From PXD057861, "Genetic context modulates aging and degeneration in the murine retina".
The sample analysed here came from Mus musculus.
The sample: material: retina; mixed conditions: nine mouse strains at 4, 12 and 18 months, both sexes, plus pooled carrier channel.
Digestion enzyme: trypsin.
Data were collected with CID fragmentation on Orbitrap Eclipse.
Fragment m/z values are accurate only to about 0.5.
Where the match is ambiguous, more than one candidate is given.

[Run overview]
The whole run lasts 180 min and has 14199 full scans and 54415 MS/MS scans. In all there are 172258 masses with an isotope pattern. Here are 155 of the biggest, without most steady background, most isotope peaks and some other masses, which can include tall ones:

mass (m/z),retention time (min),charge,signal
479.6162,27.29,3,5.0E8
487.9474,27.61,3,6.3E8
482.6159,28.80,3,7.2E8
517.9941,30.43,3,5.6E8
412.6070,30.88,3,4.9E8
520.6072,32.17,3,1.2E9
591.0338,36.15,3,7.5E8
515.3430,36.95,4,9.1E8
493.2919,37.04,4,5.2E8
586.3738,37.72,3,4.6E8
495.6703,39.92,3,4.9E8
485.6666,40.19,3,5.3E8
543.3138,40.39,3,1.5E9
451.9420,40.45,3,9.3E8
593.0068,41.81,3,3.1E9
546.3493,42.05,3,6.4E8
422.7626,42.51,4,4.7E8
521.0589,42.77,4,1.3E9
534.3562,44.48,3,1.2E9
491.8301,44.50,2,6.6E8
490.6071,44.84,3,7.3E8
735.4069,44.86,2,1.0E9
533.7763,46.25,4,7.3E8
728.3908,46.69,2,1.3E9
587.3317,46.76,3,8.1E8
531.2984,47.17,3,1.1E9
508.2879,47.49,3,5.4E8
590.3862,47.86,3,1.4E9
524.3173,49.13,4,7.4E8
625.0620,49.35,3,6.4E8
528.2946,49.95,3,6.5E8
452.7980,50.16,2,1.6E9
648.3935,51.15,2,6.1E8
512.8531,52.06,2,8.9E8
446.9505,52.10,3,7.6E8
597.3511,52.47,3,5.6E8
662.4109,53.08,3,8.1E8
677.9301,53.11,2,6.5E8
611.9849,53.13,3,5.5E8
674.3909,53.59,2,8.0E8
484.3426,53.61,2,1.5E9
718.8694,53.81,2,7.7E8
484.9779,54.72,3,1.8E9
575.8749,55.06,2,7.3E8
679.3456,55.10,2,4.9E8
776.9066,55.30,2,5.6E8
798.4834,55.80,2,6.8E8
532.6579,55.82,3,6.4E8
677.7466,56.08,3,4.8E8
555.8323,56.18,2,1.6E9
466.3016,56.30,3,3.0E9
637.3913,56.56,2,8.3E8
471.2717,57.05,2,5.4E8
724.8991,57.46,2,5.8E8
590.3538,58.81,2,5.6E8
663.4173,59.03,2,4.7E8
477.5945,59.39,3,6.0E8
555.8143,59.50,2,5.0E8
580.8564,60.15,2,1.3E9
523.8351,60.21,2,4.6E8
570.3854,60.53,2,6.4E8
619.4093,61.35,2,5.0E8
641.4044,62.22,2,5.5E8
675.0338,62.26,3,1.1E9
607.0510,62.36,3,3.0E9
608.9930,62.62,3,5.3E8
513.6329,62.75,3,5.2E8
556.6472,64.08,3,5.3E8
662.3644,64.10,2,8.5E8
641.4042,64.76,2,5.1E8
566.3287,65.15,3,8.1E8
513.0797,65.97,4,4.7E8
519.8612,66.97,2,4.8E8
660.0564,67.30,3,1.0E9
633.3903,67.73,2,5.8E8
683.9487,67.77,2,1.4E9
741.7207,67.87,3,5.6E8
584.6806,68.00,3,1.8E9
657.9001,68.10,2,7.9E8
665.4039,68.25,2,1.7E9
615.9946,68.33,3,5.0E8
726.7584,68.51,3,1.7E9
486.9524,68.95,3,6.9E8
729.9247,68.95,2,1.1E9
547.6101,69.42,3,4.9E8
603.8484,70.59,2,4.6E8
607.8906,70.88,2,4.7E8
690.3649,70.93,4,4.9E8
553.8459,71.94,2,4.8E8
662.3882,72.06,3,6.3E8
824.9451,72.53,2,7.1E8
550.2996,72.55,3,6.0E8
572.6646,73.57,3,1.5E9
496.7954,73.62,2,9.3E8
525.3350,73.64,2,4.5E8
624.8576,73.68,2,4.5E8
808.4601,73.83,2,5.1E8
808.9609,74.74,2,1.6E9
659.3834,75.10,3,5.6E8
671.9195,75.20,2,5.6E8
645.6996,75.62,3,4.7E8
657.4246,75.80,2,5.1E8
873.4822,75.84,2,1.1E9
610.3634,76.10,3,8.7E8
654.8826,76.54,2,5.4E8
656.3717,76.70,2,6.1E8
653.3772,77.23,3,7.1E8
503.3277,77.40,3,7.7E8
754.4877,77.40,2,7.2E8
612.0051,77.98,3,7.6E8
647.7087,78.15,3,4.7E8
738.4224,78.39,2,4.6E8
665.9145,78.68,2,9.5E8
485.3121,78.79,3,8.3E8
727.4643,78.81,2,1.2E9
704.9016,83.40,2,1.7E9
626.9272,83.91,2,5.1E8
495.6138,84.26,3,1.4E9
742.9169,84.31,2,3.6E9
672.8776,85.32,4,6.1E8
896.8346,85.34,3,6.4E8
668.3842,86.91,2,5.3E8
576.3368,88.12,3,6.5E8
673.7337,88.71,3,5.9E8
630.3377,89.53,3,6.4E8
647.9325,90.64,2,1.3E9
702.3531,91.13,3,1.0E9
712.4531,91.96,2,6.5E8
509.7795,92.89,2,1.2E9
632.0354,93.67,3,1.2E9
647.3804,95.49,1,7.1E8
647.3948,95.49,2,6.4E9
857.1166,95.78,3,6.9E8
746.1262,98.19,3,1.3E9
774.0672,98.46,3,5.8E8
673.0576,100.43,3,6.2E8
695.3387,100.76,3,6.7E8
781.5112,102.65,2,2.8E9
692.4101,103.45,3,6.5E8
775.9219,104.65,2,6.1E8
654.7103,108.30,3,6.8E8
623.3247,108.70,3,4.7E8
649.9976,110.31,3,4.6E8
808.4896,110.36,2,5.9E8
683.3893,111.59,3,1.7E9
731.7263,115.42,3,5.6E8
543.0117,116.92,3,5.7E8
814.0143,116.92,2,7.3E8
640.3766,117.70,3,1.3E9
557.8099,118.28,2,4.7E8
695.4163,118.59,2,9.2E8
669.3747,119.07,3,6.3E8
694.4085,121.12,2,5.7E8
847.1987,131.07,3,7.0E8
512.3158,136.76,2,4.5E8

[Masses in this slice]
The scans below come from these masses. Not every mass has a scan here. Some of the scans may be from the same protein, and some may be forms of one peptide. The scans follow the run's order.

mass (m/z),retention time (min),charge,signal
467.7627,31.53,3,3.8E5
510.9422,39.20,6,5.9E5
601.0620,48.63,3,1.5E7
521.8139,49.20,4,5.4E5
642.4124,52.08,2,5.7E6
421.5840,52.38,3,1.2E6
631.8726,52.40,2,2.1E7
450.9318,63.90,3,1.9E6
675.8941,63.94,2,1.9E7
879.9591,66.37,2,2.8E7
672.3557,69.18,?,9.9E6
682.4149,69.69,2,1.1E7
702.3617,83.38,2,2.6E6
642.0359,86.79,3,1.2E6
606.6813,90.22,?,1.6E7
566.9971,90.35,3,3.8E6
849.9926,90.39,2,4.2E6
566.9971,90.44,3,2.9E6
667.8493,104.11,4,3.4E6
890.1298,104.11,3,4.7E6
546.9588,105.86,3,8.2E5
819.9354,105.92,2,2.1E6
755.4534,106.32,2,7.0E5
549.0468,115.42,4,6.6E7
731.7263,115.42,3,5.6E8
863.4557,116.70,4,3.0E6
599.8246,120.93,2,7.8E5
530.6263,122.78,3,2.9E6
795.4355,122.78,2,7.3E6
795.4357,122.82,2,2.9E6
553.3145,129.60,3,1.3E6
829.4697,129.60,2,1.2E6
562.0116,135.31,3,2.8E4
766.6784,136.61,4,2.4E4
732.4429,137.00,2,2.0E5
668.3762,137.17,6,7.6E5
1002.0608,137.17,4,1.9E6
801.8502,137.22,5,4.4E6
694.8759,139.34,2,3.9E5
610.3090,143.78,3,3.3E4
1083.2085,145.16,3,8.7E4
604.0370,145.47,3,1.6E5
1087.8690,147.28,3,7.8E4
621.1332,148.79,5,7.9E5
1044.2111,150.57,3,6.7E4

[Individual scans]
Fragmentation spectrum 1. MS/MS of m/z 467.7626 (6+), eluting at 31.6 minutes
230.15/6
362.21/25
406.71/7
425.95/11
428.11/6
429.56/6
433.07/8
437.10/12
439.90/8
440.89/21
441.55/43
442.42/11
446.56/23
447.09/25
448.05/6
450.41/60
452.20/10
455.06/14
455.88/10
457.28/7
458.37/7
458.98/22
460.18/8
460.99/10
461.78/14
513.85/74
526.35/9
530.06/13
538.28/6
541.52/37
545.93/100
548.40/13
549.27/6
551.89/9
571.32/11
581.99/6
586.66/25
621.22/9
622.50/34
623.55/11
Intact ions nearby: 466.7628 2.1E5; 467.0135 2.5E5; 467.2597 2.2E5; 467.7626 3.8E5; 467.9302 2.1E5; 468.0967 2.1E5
Top hit: unidentified

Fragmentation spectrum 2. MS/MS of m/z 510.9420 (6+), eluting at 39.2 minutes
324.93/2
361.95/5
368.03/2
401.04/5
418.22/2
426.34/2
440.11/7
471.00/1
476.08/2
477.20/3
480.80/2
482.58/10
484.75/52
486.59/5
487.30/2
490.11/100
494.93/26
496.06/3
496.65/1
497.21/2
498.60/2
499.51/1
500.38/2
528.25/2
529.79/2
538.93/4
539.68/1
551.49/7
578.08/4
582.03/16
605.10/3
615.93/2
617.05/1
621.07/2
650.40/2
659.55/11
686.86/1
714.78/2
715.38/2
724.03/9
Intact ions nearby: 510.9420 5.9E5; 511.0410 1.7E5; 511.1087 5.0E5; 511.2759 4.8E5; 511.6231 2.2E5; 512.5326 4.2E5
Top hit: [TMTpro]-NK[TMTpro]HPDEDAVESEEHEVK[TMTpro]R
Estimated probability: 0.99
From: Serine/threonine-protein phosphatase 4 regulatory subunit 2 (Ppp4r2, Q0VGB7)
Identified fragments:
mz,ion
426.34,b2^2
494.93,b3^2
551.49,y6^2
582.03,b10^3
615.93,y7^2
659.55,y8^2 or y14^3
724.03,y9^2

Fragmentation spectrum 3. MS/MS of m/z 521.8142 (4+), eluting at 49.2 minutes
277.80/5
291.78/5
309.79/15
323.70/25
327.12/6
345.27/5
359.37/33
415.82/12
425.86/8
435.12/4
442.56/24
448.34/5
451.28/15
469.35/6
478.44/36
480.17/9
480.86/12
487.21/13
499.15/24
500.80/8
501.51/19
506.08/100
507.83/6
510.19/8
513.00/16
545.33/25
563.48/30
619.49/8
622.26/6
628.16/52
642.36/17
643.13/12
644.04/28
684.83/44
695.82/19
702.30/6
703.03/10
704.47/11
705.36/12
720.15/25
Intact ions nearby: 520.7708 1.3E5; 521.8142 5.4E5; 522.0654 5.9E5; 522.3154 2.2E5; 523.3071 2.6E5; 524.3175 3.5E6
Top hit: [TMTpro]-M[Oxidation]GHALEEIK[TMTpro]K[TMTpro]
Estimated probability: 0.99
From: KH domain-containing, RNA-binding, signal transduction-associated protein 3 (Khdrbs3, Q9R226)
Identified fragments:
mz,ion
323.70,b3^2
359.37,b4^2
415.82,b5^2
442.56,y2^2
451.28,y1
480.17,b6^2
499.15,y3^2
563.48,y4^2
628.16,y5^2
684.83,y6^2
720.15,y7^2

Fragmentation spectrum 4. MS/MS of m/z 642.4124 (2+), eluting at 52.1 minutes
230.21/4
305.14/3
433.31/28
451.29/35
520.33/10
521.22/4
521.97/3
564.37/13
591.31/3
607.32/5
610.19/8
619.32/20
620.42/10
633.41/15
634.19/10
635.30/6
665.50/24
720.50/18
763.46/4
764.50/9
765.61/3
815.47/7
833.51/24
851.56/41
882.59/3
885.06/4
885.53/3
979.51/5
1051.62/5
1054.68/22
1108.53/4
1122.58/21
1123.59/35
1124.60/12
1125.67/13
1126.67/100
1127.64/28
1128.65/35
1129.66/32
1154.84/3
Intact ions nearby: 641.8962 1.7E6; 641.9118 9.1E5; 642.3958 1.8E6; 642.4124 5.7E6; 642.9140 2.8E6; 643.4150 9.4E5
Top hit: [TMTpro]-GSVATLK[TMTpro]
Estimated probability: 0.45
Close rivals: [TMTpro]-GTGSLLK[TMTpro], 0.10; [TMTpro]-SVAGTLK[TMTpro], 0.05
The fragments do not clearly separate these candidates.
Identified fragments (best match):
mz,ion
433.31,y1-18
451.29,y1
520.33,a3
564.37,y2
591.31,a4
619.32,b4
620.42,b4 13C
633.41,precursor-18^2
665.50,y3
720.50,b5
815.47,b6-18
833.51,b6

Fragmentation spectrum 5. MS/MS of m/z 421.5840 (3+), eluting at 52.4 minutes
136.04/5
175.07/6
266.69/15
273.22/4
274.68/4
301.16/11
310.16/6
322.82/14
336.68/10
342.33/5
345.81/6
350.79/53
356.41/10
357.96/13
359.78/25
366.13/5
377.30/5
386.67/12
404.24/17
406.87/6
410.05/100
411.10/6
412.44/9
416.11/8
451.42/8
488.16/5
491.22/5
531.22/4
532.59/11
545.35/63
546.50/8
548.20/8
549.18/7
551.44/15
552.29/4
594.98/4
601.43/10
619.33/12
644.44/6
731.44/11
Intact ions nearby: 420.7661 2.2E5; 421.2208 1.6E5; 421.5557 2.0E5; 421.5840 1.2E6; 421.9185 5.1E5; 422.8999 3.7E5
Top hit: [TMTpro]-VQSVEQIR
Estimated probability: 0.99
From: Isoform 2 of C-terminal-binding protein 2 (Ctbp2, P56546-2) (or a close relative)
Identified fragments:
mz,ion
175.07,y1
273.22,y4^2
322.82,y5^2
350.79,b4-18^2
359.78,b4^2
404.24,b1
532.59,b2
545.35,y4
546.50,y4 13C
601.43,b3-18
619.33,b3
644.44,y5
731.44,y6

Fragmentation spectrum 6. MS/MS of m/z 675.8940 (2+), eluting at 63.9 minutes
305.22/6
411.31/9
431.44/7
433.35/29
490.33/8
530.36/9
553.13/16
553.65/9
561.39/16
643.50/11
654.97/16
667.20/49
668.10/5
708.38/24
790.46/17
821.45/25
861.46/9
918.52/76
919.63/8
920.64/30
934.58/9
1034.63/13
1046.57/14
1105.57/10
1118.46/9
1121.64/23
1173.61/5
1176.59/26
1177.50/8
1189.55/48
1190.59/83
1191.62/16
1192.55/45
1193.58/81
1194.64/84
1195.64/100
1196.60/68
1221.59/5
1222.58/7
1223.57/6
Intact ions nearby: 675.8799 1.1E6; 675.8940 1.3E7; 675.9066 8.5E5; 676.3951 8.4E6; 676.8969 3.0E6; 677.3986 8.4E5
Top hit: [TMTpro]-QGAFLVNAAR
Estimated probability: 0.99
From: Isoform 2 of C-terminal-binding protein 2 (Ctbp2, P56546-2) (or a close relative)
Identified fragments:
mz,ion
433.35,b1
490.33,b2
530.36,y5
561.39,b3
643.50,y6
667.20,precursor-18^2
708.38,b4
790.46,y7
821.45,b5
861.46,y8
918.52,y9
919.63,y9 13C
920.64,b6
1034.63,b7
1105.57,b8
1176.59,b9
1177.50,b9 13C

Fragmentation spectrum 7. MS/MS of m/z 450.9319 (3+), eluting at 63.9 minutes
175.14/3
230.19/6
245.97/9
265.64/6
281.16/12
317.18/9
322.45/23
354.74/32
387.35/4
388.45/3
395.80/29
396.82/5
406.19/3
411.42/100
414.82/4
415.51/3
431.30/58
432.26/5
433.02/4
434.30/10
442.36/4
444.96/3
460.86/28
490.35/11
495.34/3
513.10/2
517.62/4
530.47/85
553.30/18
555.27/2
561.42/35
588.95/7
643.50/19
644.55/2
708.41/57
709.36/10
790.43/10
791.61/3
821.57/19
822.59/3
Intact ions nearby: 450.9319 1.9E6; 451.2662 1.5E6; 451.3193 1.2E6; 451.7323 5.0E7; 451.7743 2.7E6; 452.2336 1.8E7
The same neutral mass as scan 6, at another charge and at about the same time. Shared peaks include that scan's b2, b3, b4, b5, y5, y6 and y7.
Top hit: [TMTpro]-QGAFLVNAAR
Estimated probability: 0.99
From: Isoform 2 of C-terminal-binding protein 2 (Ctbp2, P56546-2) (or a close relative)
Identified fragments:
mz,ion
175.14,y1
245.97,y2 or b2^2
265.64,y5^2
317.18,y3
322.45,y6^2
354.74,b4^2
395.80,y7^2
411.42,b5^2
431.30,y4
432.26,y4 13C
460.86,b6^2
490.35,b2
530.47,y5
553.30,b8^2
561.42,b3
588.95,b9^2
643.50,y6
644.55,y6 13C
708.41,b4
709.36,b4 13C
790.43,y7
791.61,y7 13C
821.57,b5
822.59,b5 13C

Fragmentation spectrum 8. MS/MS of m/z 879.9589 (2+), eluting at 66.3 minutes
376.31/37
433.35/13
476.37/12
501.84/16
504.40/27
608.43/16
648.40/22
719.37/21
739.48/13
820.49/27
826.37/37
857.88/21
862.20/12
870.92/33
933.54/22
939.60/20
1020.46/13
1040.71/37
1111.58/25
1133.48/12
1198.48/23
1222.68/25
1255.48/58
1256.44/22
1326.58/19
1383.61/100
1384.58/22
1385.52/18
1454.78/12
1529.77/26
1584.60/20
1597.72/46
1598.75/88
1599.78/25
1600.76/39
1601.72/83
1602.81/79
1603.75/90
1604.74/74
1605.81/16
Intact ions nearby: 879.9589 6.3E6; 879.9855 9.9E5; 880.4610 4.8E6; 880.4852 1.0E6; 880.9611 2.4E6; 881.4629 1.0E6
Top hit: [TMTpro]-AGAGSATLSMAYAGAR
Estimated probability: 0.99
From: Malate dehydrogenase, mitochondrial (Mdh2, P08249)
Identified fragments:
mz,ion
376.31,b1
433.35,b2
476.37,a3
504.40,b3
608.43,y6
648.40,b5
719.37,b6
739.48,y7
820.49,b7
826.37,y8
870.92,precursor-18^2
933.54,b8
939.60,y9
1020.46,b9
1040.71,y10
1111.58,y11
1198.48,y12
1222.68,b11
1255.48,y13
1256.44,y13 13C
1326.58,y14
1383.61,y15
1384.58,y15 13C

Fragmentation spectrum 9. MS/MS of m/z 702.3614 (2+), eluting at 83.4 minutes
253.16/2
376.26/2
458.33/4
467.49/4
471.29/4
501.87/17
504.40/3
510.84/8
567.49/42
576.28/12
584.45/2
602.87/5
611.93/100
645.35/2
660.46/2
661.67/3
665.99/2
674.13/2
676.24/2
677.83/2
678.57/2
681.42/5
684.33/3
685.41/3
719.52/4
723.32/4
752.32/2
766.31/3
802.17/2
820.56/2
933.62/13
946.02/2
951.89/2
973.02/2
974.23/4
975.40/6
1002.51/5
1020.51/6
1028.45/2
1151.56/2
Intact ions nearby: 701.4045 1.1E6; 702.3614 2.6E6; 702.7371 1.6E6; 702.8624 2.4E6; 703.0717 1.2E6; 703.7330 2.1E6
Compared with scan 8, this peptide measures about 355.19 Da lighter. The peaks in common include that scan's b3, b6, b7, b8 and b9. Shifted by that mass: scan 8's y6 to 253.16 (y2 here), y8 to 471.29 (y4 here), y9 to 584.45 (y5 here), y15 to 1028.45 (y11 here).
Top hit: [TMTpro]-AGAGSATLSMAY
Estimated probability: 0.90
From: Malate dehydrogenase, mitochondrial (Mdh2, P08249)
Identified fragments:
mz,ion
253.16,y2
471.29,y4
504.40,b3
584.45,y5
719.52,b6
820.56,b7
933.62,b8
1002.51,b9-18
1020.51,b9
1028.45,y11
1151.56,b10

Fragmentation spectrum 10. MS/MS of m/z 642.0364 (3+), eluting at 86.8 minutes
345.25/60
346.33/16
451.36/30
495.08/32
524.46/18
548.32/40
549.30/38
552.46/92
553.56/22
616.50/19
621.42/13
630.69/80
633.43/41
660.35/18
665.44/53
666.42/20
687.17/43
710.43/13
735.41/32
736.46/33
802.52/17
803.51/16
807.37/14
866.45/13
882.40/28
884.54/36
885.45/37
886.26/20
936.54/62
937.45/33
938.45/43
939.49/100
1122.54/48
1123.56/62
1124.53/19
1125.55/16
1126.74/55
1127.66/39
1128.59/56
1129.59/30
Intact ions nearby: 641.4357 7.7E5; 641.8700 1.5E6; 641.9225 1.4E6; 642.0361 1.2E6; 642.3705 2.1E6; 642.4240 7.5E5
Top hit: [TMTpro]-ANAVFEWHITK[TMTpro]
Estimated probability: 0.99
From: Peroxisomal multifunctional enzyme type 2 (Hsd17b4, P51660)
Identified fragments:
mz,ion
451.36,y1
495.08,y5^2
552.46,y2
553.56,y2 13C
621.42,b8-18^2
630.69,b8^2
660.35,b4
665.44,y3
666.42,y3 13C
687.17,b9^2
802.52,y4
807.37,b5
936.54,b6
937.45,b6 13C
1122.54,b7

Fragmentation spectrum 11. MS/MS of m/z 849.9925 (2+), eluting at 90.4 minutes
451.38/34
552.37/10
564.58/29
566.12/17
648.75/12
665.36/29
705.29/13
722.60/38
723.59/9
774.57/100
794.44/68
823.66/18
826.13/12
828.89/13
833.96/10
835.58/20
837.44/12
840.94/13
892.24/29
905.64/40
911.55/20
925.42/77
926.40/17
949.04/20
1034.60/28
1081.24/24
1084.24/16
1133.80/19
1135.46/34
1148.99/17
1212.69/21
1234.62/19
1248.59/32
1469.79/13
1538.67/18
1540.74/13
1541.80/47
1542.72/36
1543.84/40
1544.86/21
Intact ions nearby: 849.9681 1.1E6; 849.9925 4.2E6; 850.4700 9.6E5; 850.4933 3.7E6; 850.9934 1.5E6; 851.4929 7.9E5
Top hit: [TMTpro]-C[Carbamidomethyl]TVEMPILK[TMTpro]
Estimated probability: 0.99
From: Isoform 2 of C-terminal-binding protein 2 (Ctbp2, P56546-2) (or a close relative)
Identified fragments:
mz,ion
451.38,y1
564.58,y2
665.36,b3
774.57,y4
794.44,b4
840.94,precursor-18^2
905.64,y5
925.42,b5
926.40,b5 13C
1034.60,y6
1133.80,y7
1135.46,b7
1234.62,y8
1248.59,b8

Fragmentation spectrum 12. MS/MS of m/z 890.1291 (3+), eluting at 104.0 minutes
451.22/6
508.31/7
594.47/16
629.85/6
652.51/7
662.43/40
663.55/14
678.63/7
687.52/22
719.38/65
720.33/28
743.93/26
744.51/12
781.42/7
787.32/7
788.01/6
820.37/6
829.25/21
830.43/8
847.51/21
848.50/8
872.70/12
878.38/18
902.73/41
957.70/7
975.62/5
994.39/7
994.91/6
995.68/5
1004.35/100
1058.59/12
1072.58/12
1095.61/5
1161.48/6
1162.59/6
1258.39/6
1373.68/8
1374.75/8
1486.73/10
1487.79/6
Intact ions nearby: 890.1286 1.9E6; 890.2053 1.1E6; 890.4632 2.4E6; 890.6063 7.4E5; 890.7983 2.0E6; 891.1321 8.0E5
Top hit: [TMTpro]-LAYENYEADLSTFQGPGGK[TMTpro]
Estimated probability: 0.99
From: Isoform 2 of C-terminal-binding protein 2 (Ctbp2, P56546-2)
Identified fragments:
mz,ion
451.22,y1
508.31,y2
594.47,b7^2
629.85,b8^2
652.51,b3
662.43,y4
663.55,y4 13C
687.52,b9^2
719.38,y5
720.33,y5 13C
743.93,b10^2
781.42,b4
787.32,b11^2
847.51,y6
848.50,y6 13C
878.38,b5-17 or y14-18^2
902.73,b13-18^2
975.62,b14^2
994.91,b15-18^2
1004.35,b15^2
1058.59,b6
1095.61,y8
1373.68,b9
1374.75,b9 13C
1486.73,b10
1487.79,b10 13C

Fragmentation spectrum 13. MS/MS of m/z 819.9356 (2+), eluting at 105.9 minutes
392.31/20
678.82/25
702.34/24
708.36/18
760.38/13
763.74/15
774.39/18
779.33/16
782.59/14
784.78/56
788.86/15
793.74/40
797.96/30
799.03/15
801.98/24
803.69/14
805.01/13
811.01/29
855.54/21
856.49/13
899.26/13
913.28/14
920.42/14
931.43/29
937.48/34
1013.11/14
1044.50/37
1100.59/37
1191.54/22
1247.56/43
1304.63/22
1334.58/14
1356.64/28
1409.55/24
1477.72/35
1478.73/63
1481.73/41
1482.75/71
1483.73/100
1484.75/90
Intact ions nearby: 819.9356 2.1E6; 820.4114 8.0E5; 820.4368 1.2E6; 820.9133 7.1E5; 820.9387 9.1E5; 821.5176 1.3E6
Top hit: [TMTpro]-SFYGTALFLC[Carbamidomethyl]R
Estimated probability: 0.99
From: Fatty acid synthase (Fasn, P19096)
Identified fragments:
mz,ion
392.31,b1
702.34,b3
708.36,y5
779.33,y6
811.01,precursor-18^2
920.42,y8-17
931.43,b6
937.48,y8
1044.50,b7
1100.59,y9
1191.54,b8
1247.56,y10
1304.63,b9

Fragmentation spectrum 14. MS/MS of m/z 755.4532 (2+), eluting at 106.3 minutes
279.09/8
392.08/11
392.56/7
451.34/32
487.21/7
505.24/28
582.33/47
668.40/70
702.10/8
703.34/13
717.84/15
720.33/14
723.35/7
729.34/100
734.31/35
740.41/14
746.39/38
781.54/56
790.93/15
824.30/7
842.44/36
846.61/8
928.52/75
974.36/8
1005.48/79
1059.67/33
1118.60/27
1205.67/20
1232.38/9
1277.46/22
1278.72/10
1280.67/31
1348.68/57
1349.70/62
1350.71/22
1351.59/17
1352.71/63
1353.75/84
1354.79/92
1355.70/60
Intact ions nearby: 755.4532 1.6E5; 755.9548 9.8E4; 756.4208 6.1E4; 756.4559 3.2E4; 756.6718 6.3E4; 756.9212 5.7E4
Top hit: [TMTpro]-SIYLFMK[TMTpro]
Estimated probability: 0.99
From: MICOS complex subunit Mic27 (Apool, Q78IK4)
Identified fragments:
mz,ion
392.08,b1
451.34,y1
487.21,b2-18
505.24,b2
582.33,y2
668.40,b3
729.34,y3
746.39,precursor-18^2
781.54,b4
824.30,y4-18
842.44,y4
928.52,b5
1005.48,y5
1059.67,b6
1118.60,y6

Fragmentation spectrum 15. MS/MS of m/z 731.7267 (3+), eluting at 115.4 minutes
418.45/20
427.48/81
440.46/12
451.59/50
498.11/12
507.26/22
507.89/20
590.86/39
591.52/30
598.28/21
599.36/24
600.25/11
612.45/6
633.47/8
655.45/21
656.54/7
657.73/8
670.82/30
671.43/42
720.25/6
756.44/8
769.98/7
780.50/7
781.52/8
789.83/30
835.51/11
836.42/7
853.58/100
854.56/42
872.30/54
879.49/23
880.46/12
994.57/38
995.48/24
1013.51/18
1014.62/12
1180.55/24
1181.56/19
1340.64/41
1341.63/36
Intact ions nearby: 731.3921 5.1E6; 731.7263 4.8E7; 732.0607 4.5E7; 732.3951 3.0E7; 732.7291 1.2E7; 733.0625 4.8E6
Top hit: [TMTpro]-SIQFVDWC[Carbamidomethyl]PTGFK[TMTpro]
Estimated probability: 0.99
From: Tubulin alpha-1B chain (Tuba1b, P05213) (or a close relative)
Identified fragments:
mz,ion
427.48,y5^2
440.46,b5^2
451.59,y1
498.11,b6^2 or y6-18^2
507.26,y6^2
590.86,b7^2
598.28,y2
633.47,b3
655.45,y3
656.54,y3 13C
657.73,y8^2
670.82,b8^2
756.44,y4
769.98,b10^2
780.50,b4
835.51,y5-18
853.58,y5
854.56,y5 13C
872.30,b12^2
879.49,b5
880.46,b5 13C
994.57,b6
995.48,b6 13C
1013.51,y6
1014.62,y6 13C
1180.55,b7
1181.56,b7 13C
1340.64,b8
1341.63,b8 13C

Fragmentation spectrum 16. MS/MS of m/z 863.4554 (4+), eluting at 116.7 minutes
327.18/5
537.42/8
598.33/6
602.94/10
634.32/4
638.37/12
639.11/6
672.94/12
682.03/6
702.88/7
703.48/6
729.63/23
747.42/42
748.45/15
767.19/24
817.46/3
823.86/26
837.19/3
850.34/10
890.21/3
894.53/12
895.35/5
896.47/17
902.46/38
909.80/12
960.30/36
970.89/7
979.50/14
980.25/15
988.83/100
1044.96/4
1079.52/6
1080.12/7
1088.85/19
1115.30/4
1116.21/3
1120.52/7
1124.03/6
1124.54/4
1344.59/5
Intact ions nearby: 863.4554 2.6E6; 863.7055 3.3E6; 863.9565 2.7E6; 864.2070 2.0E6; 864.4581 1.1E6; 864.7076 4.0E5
Top hit: [TMTpro]-SELLPNDMASLGTTALQFHPAGPLQTPSPR
Estimated probability: 0.90
From: Isoform 2 of C-terminal-binding protein 2 (Ctbp2, P56546-2)
Identified fragments:
mz,ion
602.94,b8^2
634.32,b3
638.37,b9^2
702.88,y13^2
729.63,b4-18 or b11-18^2
747.42,b4
748.45,b4 13C
767.19,y14^2 or b12^2
823.86,y15^2
850.34,y16-18^2 or y16-17^2
894.53,b15-18^2
896.47,y26-18^3 or y26-17^3
902.46,y26^3
909.80,y17^2
960.30,y18^2 or b16^2
979.50,y19-18^2
988.83,y19^2
1044.96,y20^2
1088.85,y21^2 or b18-18^2
1115.30,y22-18^2
1120.52,y11
1124.03,y22^2
1344.59,b10-18

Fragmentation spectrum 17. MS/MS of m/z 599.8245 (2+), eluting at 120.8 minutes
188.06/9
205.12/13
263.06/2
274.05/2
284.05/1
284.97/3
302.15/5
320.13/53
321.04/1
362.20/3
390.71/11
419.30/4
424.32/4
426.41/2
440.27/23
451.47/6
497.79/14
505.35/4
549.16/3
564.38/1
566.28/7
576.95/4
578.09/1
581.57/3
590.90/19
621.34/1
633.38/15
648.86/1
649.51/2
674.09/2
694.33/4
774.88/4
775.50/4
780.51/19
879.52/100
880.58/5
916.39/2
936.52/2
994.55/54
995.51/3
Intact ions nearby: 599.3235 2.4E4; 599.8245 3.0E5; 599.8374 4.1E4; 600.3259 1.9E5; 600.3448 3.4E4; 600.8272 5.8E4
Compared with scan 15, the neutral mass is about 994.52 Da lighter. Shared peaks include scan 15's b3, b4, b5 and b6.
Top hit: [TMTpro]-SIQFVDW
Estimated probability: 0.99
From: Tubulin alpha-1B chain (Tuba1b, P05213) (or a close relative)
Identified fragments:
mz,ion
188.06,y1-17
205.12,y1
302.15,y2-18
320.13,y2
419.30,y3
505.35,b2
566.28,y4
590.90,precursor-18^2
633.38,b3
694.33,y5
780.51,b4
879.52,b5
880.58,b5 13C
994.55,b6
995.51,b6 13C

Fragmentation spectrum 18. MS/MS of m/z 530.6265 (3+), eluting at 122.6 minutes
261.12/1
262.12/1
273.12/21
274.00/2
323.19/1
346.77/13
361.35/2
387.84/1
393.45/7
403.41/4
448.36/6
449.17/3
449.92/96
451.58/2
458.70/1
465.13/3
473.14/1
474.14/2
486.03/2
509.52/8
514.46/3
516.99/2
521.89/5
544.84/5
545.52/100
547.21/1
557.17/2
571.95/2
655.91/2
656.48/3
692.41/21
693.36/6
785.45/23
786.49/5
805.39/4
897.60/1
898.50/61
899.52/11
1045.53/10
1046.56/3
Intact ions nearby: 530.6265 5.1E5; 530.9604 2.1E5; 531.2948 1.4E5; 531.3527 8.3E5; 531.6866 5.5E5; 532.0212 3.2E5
Top hit: [TMTpro]-GFFELFPSVSR
Estimated probability: 0.99
From: Aspartyl aminopeptidase (Dnpep, Q9Z2W0)
Identified fragments:
mz,ion
273.12,y5^2
346.77,y6^2
403.41,y7^2
448.36,y4
449.92,b5^2
509.52,b2
514.46,b6-18^2
545.52,y5
656.48,b3
692.41,y6
693.36,y6 13C
785.45,b4
786.49,b4 13C
805.39,y7
898.50,b5
899.52,b5 13C
1045.53,b6
1046.56,b6 13C

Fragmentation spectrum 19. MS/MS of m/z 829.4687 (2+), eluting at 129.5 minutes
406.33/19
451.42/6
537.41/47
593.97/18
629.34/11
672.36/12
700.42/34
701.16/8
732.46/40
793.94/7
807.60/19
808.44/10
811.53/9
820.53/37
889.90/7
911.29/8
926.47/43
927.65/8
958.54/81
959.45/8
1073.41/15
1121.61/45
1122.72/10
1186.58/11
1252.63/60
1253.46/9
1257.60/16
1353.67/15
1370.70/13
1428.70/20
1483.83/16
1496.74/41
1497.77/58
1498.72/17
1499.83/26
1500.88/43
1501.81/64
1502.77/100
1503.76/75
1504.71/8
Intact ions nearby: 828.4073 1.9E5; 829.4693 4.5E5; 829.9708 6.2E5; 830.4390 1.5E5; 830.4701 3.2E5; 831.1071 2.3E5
Top hit: [TMTpro]-TMYPEFLALLR
Estimated probability: 0.99
From: Isoform 2 of C-terminal-binding protein 2 (Ctbp2, P56546-2)
Identified fragments:
mz,ion
406.33,b1
537.41,b2
672.36,a3
700.42,b3
732.46,y6
820.53,precursor-18^2
926.47,b5
927.65,b5 13C
958.54,y8
959.45,y8 13C
1073.41,b6
1121.61,y9
1122.72,y9 13C
1186.58,b7
1252.63,y10
1253.46,y10 13C
1257.60,b8
1370.70,b9
1483.83,b10

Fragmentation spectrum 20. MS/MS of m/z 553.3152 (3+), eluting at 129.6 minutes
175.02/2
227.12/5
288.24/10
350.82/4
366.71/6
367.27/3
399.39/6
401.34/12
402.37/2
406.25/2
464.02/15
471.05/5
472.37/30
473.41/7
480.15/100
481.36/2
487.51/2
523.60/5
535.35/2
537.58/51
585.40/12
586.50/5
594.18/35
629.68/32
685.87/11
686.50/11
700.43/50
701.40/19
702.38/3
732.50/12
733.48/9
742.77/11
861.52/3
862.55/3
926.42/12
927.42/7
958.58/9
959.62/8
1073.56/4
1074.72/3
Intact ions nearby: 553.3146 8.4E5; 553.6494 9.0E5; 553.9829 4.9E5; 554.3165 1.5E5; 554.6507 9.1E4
Same neutral mass as scan 19, in a different charge state and at about the same time. Recurring here: scan 19's b1, b3, b5, b6, y6 and y8.
Top hit: [TMTpro]-TMYPEFLALLR
Estimated probability: 0.99
From: Isoform 2 of C-terminal-binding protein 2 (Ctbp2, P56546-2)
Identified fragments:
mz,ion
175.02,y1
288.24,y2
350.82,b3^2
366.71,y6^2
399.39,b4^2
401.34,y3
402.37,y3 13C
406.25,b1
464.02,b5^2
471.05,y8-18^2
472.37,y4
473.41,y4 13C
480.15,y8^2
537.58,b6^2
585.40,y5
586.50,y5 13C
594.18,b7^2
629.68,b8^2
685.87,b9^2
700.43,b3
701.40,b3 13C
732.50,y6
742.77,b10^2
861.52,y7
926.42,b5
927.42,b5 13C
958.58,y8
1073.56,b6
1074.72,b6 13C

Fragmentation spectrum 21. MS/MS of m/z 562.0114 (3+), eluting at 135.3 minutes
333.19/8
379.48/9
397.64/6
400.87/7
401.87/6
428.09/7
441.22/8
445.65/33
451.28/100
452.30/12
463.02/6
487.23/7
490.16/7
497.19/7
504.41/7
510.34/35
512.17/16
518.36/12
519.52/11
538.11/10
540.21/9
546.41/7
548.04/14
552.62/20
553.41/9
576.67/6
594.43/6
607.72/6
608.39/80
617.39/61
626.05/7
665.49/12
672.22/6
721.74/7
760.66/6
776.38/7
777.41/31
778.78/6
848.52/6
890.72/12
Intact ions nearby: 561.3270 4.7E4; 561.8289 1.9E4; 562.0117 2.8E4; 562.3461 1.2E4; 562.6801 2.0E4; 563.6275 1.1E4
Top hit: [TMTpro]-LLDMIETLK[TMTpro]
Estimated probability: 0.99
From: Phosphatidylcholine:ceramide cholinephosphotransferase 1 (Sgms1, Q8VCQ6)
Identified fragments:
mz,ion
333.19,y3^2
445.65,b5^2
451.28,y1
452.30,y1 13C
510.34,b6^2
546.41,y2-18
608.39,b8-18^2
617.39,b8^2
665.49,y3
777.41,b4
890.72,b5

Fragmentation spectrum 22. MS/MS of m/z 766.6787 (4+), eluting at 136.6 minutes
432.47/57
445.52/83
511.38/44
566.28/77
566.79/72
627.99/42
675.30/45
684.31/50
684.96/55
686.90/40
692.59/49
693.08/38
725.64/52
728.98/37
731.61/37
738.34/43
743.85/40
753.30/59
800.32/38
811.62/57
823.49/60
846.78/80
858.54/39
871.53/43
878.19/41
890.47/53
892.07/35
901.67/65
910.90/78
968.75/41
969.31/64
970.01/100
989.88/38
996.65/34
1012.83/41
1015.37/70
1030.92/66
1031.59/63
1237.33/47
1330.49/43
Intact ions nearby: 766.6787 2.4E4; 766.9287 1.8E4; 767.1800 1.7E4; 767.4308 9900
Top hit: [TMTpro]-VDAYHLQLQNLLYEVMHLQK[TMTpro]
Estimated probability: 0.99
From: THO complex subunit 5 homolog (Thoc5, Q8BKT7)
Identified fragments:
mz,ion
566.28,b7^2
686.90,b9^2
692.59,y3
725.64,y15^3
743.85,b10^2
753.30,b4
800.32,b11^2
846.78,y11^2
890.47,b5
910.90,y12^2
1030.92,y14^2

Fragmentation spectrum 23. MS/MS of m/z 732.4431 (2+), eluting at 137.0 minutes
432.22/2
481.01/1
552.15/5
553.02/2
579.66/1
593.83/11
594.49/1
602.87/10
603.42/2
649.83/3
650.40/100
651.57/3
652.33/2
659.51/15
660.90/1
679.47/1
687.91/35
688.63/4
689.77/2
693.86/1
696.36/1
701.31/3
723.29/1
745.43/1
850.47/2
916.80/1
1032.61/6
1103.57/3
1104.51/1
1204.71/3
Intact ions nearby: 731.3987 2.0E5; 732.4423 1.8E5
Top hit: [TMTpro]-IAYPLGLATLGA
Estimated probability: 0.90
From: MICOS complex subunit Mic27 (Apool, Q78IK4)
Identified fragments:
mz,ion
432.22,y5
652.33,b3
1032.61,b7
1103.57,b8
1104.51,b8 13C
1204.71,b9

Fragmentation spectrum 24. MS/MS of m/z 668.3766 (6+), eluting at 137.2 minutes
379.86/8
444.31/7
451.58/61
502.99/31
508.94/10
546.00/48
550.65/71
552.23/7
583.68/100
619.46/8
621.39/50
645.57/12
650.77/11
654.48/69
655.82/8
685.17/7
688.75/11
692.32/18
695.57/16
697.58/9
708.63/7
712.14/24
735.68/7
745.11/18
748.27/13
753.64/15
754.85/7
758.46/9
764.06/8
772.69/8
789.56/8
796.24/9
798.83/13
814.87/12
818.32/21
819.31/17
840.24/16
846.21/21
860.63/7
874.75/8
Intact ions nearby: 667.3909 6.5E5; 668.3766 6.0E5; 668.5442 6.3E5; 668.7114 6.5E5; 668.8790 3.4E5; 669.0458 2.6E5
Top hit: [TMTpro]-NIILEEGK[TMTpro]EILVGDVGQTVDDPYTTFVK[TMTpro]
Estimated probability: 0.90
From: Cofilin-1 (Cfl1, P18760)
Identified fragments:
mz,ion
451.58,y1
550.65,y2
645.57,b3
695.57,y9^2
697.58,y3
753.64,b8^2
798.83,y4
818.32,b9^2
874.75,b10^2

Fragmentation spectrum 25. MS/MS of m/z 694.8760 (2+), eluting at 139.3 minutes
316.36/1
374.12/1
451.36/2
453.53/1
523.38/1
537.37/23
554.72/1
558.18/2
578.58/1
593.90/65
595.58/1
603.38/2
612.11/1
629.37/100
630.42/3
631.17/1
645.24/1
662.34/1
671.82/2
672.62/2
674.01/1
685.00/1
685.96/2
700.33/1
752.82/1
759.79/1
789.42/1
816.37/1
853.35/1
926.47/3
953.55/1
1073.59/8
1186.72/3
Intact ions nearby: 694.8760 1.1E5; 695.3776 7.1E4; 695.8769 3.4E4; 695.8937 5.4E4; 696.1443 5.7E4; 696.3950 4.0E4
Against scan 19, this peptide measures about 269.19 Da lighter. Shared peaks include that scan's b2, b5, b6 and b7.
Top hit: [TMTpro]-TMYPEFLAL
Estimated probability: 0.90
From: Isoform 2 of C-terminal-binding protein 2 (Ctbp2, P56546-2)
Identified fragments:
mz,ion
537.37,b2
926.47,b5
1073.59,b6
1186.72,b7

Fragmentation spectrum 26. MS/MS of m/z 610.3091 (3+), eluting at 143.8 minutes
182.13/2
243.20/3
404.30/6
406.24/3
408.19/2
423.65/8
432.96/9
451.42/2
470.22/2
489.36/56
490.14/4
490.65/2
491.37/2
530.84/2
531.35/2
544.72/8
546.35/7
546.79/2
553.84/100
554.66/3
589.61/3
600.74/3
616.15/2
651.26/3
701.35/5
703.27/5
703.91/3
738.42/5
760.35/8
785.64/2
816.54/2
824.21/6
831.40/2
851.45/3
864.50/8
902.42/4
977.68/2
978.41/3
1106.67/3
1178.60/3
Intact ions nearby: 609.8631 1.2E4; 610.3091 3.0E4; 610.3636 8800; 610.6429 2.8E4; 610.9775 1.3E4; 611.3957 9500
Top hit: [TMTpro]-YAEYFISPMLQY
Estimated probability: 0.90
From: Importin-5 (Ipo5, Q8BKC5)
Identified fragments:
mz,ion
182.13,y1
406.24,y3-17
546.35,b6^2
553.84,y4
554.66,y4 13C
651.26,y5
703.91,b9^2
738.42,y6
760.35,b10^2
831.40,b4
851.45,y7
978.41,b5
1178.60,b7

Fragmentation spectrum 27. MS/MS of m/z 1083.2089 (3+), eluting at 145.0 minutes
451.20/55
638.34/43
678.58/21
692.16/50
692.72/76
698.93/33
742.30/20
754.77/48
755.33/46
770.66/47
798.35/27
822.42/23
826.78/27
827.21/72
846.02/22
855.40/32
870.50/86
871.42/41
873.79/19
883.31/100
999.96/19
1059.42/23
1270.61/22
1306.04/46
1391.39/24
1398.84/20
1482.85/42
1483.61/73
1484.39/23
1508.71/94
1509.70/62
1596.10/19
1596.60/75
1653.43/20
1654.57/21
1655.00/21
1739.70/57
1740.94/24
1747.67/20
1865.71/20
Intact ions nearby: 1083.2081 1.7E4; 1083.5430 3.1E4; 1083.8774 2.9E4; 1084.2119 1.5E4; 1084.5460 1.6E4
Top hit: [TMTpro]-MAMPSWFDIVGLSPDSQEDESGIK[TMTpro]
Estimated probability: 0.90
From: Acyl-protein thioesterase 1 (Lypla1, P97823)
Identified fragments:
mz,ion
451.20,y1
638.34,b3
754.77,y11^2
798.35,y12^2
822.42,b5
827.21,b12^2
846.02,y13-18^2
855.40,y13^2
870.50,b13^2
883.31,y14^2
1270.61,b8 or b20^2
1306.04,y21^2
1482.85,b10
1508.71,y11
1509.70,y11 13C
1739.70,b13

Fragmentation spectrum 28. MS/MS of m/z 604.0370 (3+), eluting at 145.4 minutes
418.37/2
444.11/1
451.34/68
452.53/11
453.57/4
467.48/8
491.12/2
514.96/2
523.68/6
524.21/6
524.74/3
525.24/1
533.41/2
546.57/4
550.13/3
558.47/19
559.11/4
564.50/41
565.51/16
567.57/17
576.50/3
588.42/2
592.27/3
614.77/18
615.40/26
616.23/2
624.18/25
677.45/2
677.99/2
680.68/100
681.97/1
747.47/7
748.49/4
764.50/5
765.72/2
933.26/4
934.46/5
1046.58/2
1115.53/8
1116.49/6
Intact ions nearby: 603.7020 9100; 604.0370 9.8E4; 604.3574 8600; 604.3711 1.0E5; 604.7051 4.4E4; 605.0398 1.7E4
Top hit: [TMTpro]-VVEDWLSLLK[TMTpro]
Estimated probability: 0.99
From: Protein tyrosine phosphatase type IVA 3 (Ptp4a3, Q9D658)
Identified fragments:
mz,ion
451.34,y1
452.53,y1 13C
467.48,b5^2
558.47,b7-18^2
564.50,y2
565.51,y2 13C
567.57,b7^2
614.77,b8-18^2
624.18,b8^2
677.45,y3
680.68,b9^2
747.47,b4
748.49,b4 13C
764.50,y4
1046.58,b6
1115.53,b7-18
1116.49,b7-18 13C

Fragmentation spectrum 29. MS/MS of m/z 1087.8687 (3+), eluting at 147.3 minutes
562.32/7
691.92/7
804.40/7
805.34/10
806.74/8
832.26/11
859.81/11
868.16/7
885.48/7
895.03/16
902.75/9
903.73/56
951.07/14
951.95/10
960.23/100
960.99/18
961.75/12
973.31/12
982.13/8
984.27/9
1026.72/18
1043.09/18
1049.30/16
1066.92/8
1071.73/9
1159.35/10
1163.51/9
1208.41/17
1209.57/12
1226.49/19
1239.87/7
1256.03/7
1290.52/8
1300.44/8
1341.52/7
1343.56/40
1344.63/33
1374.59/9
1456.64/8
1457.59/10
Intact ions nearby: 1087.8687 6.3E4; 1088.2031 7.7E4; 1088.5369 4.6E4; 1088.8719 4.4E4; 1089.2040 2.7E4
Top hit: [TMTpro]-QEENPSTSLDSNGAALPDGNIAESLESLV
Estimated probability: 0.90
From: Receptor-type tyrosine-protein phosphatase zeta (Ptprz1, B9EKR1)
Identified fragments:
mz,ion
562.32,b2
805.34,b4
868.16,b14^2
903.73,b15^2
951.07,b16-18^2
960.23,b16^2 or y9
1208.41,b21^2
1290.52,b9
1341.52,y27-18^2
1343.56,y13
1344.63,y13 13C
1456.64,y14

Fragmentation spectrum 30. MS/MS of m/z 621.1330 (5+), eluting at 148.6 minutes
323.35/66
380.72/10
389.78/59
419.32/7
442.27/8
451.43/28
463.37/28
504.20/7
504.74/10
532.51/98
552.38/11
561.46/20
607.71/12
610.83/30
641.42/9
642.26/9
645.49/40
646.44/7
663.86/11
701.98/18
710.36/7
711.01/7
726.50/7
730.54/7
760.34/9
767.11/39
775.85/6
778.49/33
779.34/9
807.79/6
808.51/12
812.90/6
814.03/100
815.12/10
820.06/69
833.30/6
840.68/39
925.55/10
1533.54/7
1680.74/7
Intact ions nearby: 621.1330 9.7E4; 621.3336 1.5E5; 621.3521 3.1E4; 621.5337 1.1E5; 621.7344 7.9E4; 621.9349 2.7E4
Top hit: [TMTpro]-NIIPFDQMTIDDLNEIFPETK[TMTpro]
Estimated probability: 0.90
From: ATP synthase peripheral stalk subunit d, mitochondrial (Atp5pd, Q9DCX2)
Identified fragments:
mz,ion
323.35,b3^2
389.78,y4^2
419.32,b1
451.43,y1
463.37,y5^2
532.51,b2
552.38,y2
641.42,y8^2
645.49,b3
646.44,b3 13C
730.54,b10-18^2
778.49,y4
779.34,y4 13C
812.90,y11^2
925.55,y5

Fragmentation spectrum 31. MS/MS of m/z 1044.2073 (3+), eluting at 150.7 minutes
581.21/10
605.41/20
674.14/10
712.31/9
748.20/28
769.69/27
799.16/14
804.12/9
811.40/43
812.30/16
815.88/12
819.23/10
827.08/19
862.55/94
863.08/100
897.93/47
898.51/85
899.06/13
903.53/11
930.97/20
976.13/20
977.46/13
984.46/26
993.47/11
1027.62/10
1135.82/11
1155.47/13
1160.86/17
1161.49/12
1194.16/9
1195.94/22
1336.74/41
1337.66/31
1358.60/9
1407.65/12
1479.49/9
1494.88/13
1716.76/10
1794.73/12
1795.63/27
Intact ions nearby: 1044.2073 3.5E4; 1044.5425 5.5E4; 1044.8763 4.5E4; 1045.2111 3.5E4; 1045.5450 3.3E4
Top hit: [TMTpro]-LSVPTYGLQC[Carbamidomethyl]TQAAPLDSIPNLAAYY
Estimated probability: 0.60
From: Fatty acid synthase (Fasn, P19096), if the peptide is right
Identified fragments:
mz,ion
811.40,y7
812.30,y7 13C
827.08,b12^2
862.55,b13^2
897.93,b14^2
993.47,y9-18
1135.82,b8
1160.86,b19^2
1336.74,y12
1337.66,y12 13C
1358.60,b23^2
1407.65,y13
1794.73,b14

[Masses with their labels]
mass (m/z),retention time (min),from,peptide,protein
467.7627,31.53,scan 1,unknown,-
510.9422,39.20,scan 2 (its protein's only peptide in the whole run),[TMTpro]-NK[TMTpro]HPDEDAVESEEHEVK[TMTpro]R,Ppp4r2 (rests on one peptide)
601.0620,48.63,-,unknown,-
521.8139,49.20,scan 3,[TMTpro]-M[Oxidation]GHALEEIK[TMTpro]K[TMTpro],Khdrbs3
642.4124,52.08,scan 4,[TMTpro]-GSVATLK[TMTpro] (only a guess),-
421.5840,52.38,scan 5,[TMTpro]-VQSVEQIR,Ctbp2 (or a close relative)
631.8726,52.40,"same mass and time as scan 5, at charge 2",[TMTpro]-VQSVEQIR,Ctbp2 (or a close relative)
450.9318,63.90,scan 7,[TMTpro]-QGAFLVNAAR,Ctbp2 (or a close relative)
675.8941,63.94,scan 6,[TMTpro]-QGAFLVNAAR,Ctbp2 (or a close relative)
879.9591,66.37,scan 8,[TMTpro]-AGAGSATLSMAYAGAR,Mdh2
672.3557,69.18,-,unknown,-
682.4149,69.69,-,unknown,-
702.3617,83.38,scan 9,[TMTpro]-AGAGSATLSMAY,Mdh2
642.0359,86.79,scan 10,[TMTpro]-ANAVFEWHITK[TMTpro],Hsd17b4
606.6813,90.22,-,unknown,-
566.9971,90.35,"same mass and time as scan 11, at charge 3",[TMTpro]-C[Carbamidomethyl]TVEMPILK[TMTpro],Ctbp2 (or a close relative)
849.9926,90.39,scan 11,[TMTpro]-C[Carbamidomethyl]TVEMPILK[TMTpro],Ctbp2 (or a close relative)
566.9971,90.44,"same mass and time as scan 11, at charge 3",[TMTpro]-C[Carbamidomethyl]TVEMPILK[TMTpro],Ctbp2 (or a close relative)
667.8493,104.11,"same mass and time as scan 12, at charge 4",[TMTpro]-LAYENYEADLSTFQGPGGK[TMTpro],Ctbp2
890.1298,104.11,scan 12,[TMTpro]-LAYENYEADLSTFQGPGGK[TMTpro],Ctbp2
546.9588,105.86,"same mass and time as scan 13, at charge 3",[TMTpro]-SFYGTALFLC[Carbamidomethyl]R,Fasn
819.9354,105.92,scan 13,[TMTpro]-SFYGTALFLC[Carbamidomethyl]R,Fasn
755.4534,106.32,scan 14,[TMTpro]-SIYLFMK[TMTpro],Apool
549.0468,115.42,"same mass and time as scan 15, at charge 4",[TMTpro]-SIQFVDWC[Carbamidomethyl]PTGFK[TMTpro],Tuba1b (or a close relative)
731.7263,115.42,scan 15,[TMTpro]-SIQFVDWC[Carbamidomethyl]PTGFK[TMTpro],Tuba1b (or a close relative)
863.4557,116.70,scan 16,[TMTpro]-SELLPNDMASLGTTALQFHPAGPLQTPSPR,Ctbp2
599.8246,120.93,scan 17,[TMTpro]-SIQFVDW,Tuba1b (or a close relative)
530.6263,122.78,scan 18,[TMTpro]-GFFELFPSVSR,Dnpep
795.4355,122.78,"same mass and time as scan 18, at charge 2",[TMTpro]-GFFELFPSVSR,Dnpep
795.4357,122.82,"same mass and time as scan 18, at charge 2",[TMTpro]-GFFELFPSVSR,Dnpep
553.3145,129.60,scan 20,[TMTpro]-TMYPEFLALLR,Ctbp2
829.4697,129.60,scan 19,[TMTpro]-TMYPEFLALLR,Ctbp2
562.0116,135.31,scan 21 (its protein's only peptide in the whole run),[TMTpro]-LLDMIETLK[TMTpro],Sgms1 (rests on one peptide)
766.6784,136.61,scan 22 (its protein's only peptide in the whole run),[TMTpro]-VDAYHLQLQNLLYEVMHLQK[TMTpro],Thoc5 (rests on one peptide)
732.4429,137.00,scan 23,[TMTpro]-IAYPLGLATLGA,Apool
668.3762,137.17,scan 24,[TMTpro]-NIILEEGK[TMTpro]EILVGDVGQTVDDPYTTFVK[TMTpro],Cfl1
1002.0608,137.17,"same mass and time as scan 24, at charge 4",[TMTpro]-NIILEEGK[TMTpro]EILVGDVGQTVDDPYTTFVK[TMTpro],Cfl1
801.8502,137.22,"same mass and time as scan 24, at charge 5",[TMTpro]-NIILEEGK[TMTpro]EILVGDVGQTVDDPYTTFVK[TMTpro],Cfl1
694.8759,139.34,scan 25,[TMTpro]-TMYPEFLAL,Ctbp2
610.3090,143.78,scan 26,[TMTpro]-YAEYFISPMLQY,Ipo5
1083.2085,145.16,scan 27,[TMTpro]-MAMPSWFDIVGLSPDSQEDESGIK[TMTpro],Lypla1
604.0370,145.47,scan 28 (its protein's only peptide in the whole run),[TMTpro]-VVEDWLSLLK[TMTpro],Ptp4a3 (rests on one peptide)
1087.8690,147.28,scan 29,[TMTpro]-QEENPSTSLDSNGAALPDGNIAESLESLV,Ptprz1
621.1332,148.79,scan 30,[TMTpro]-NIIPFDQMTIDDLNEIFPETK[TMTpro],Atp5pd
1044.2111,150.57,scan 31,[TMTpro]-LSVPTYGLQC[Carbamidomethyl]TQAAPLDSIPNLAAYY (uncertain),"Fasn, if the peptide is right"

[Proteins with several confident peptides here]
- Scans 5, 6, 7, 11, 12, 16, 19, 20 and 25: 7 peptides of Isoform 2 of C-terminal-binding protein 2 (Ctbp2, P56546-2). These scans cover residues 262-280, 282-292, 370-399, 587-595, 705-712 and 806-815 of its 988 residues. 3 of the peptides could also come from a close relative.
- Scans 8 and 9: 2 peptides of Malate dehydrogenase, mitochondrial (Mdh2, P08249). These scans cover residues 242-257 of its 338 residues.
- Scans 14 and 23: 2 peptides of MICOS complex subunit Mic27 (Apool, Q78IK4). These scans cover residues 81-87 and 138-149 of its 265 residues.
- Scans 15 and 17: 2 peptides of Tubulin alpha-1B chain (Tuba1b, P05213). These scans cover residues 340-352 of its 451 residues. Each could also come from a close relative.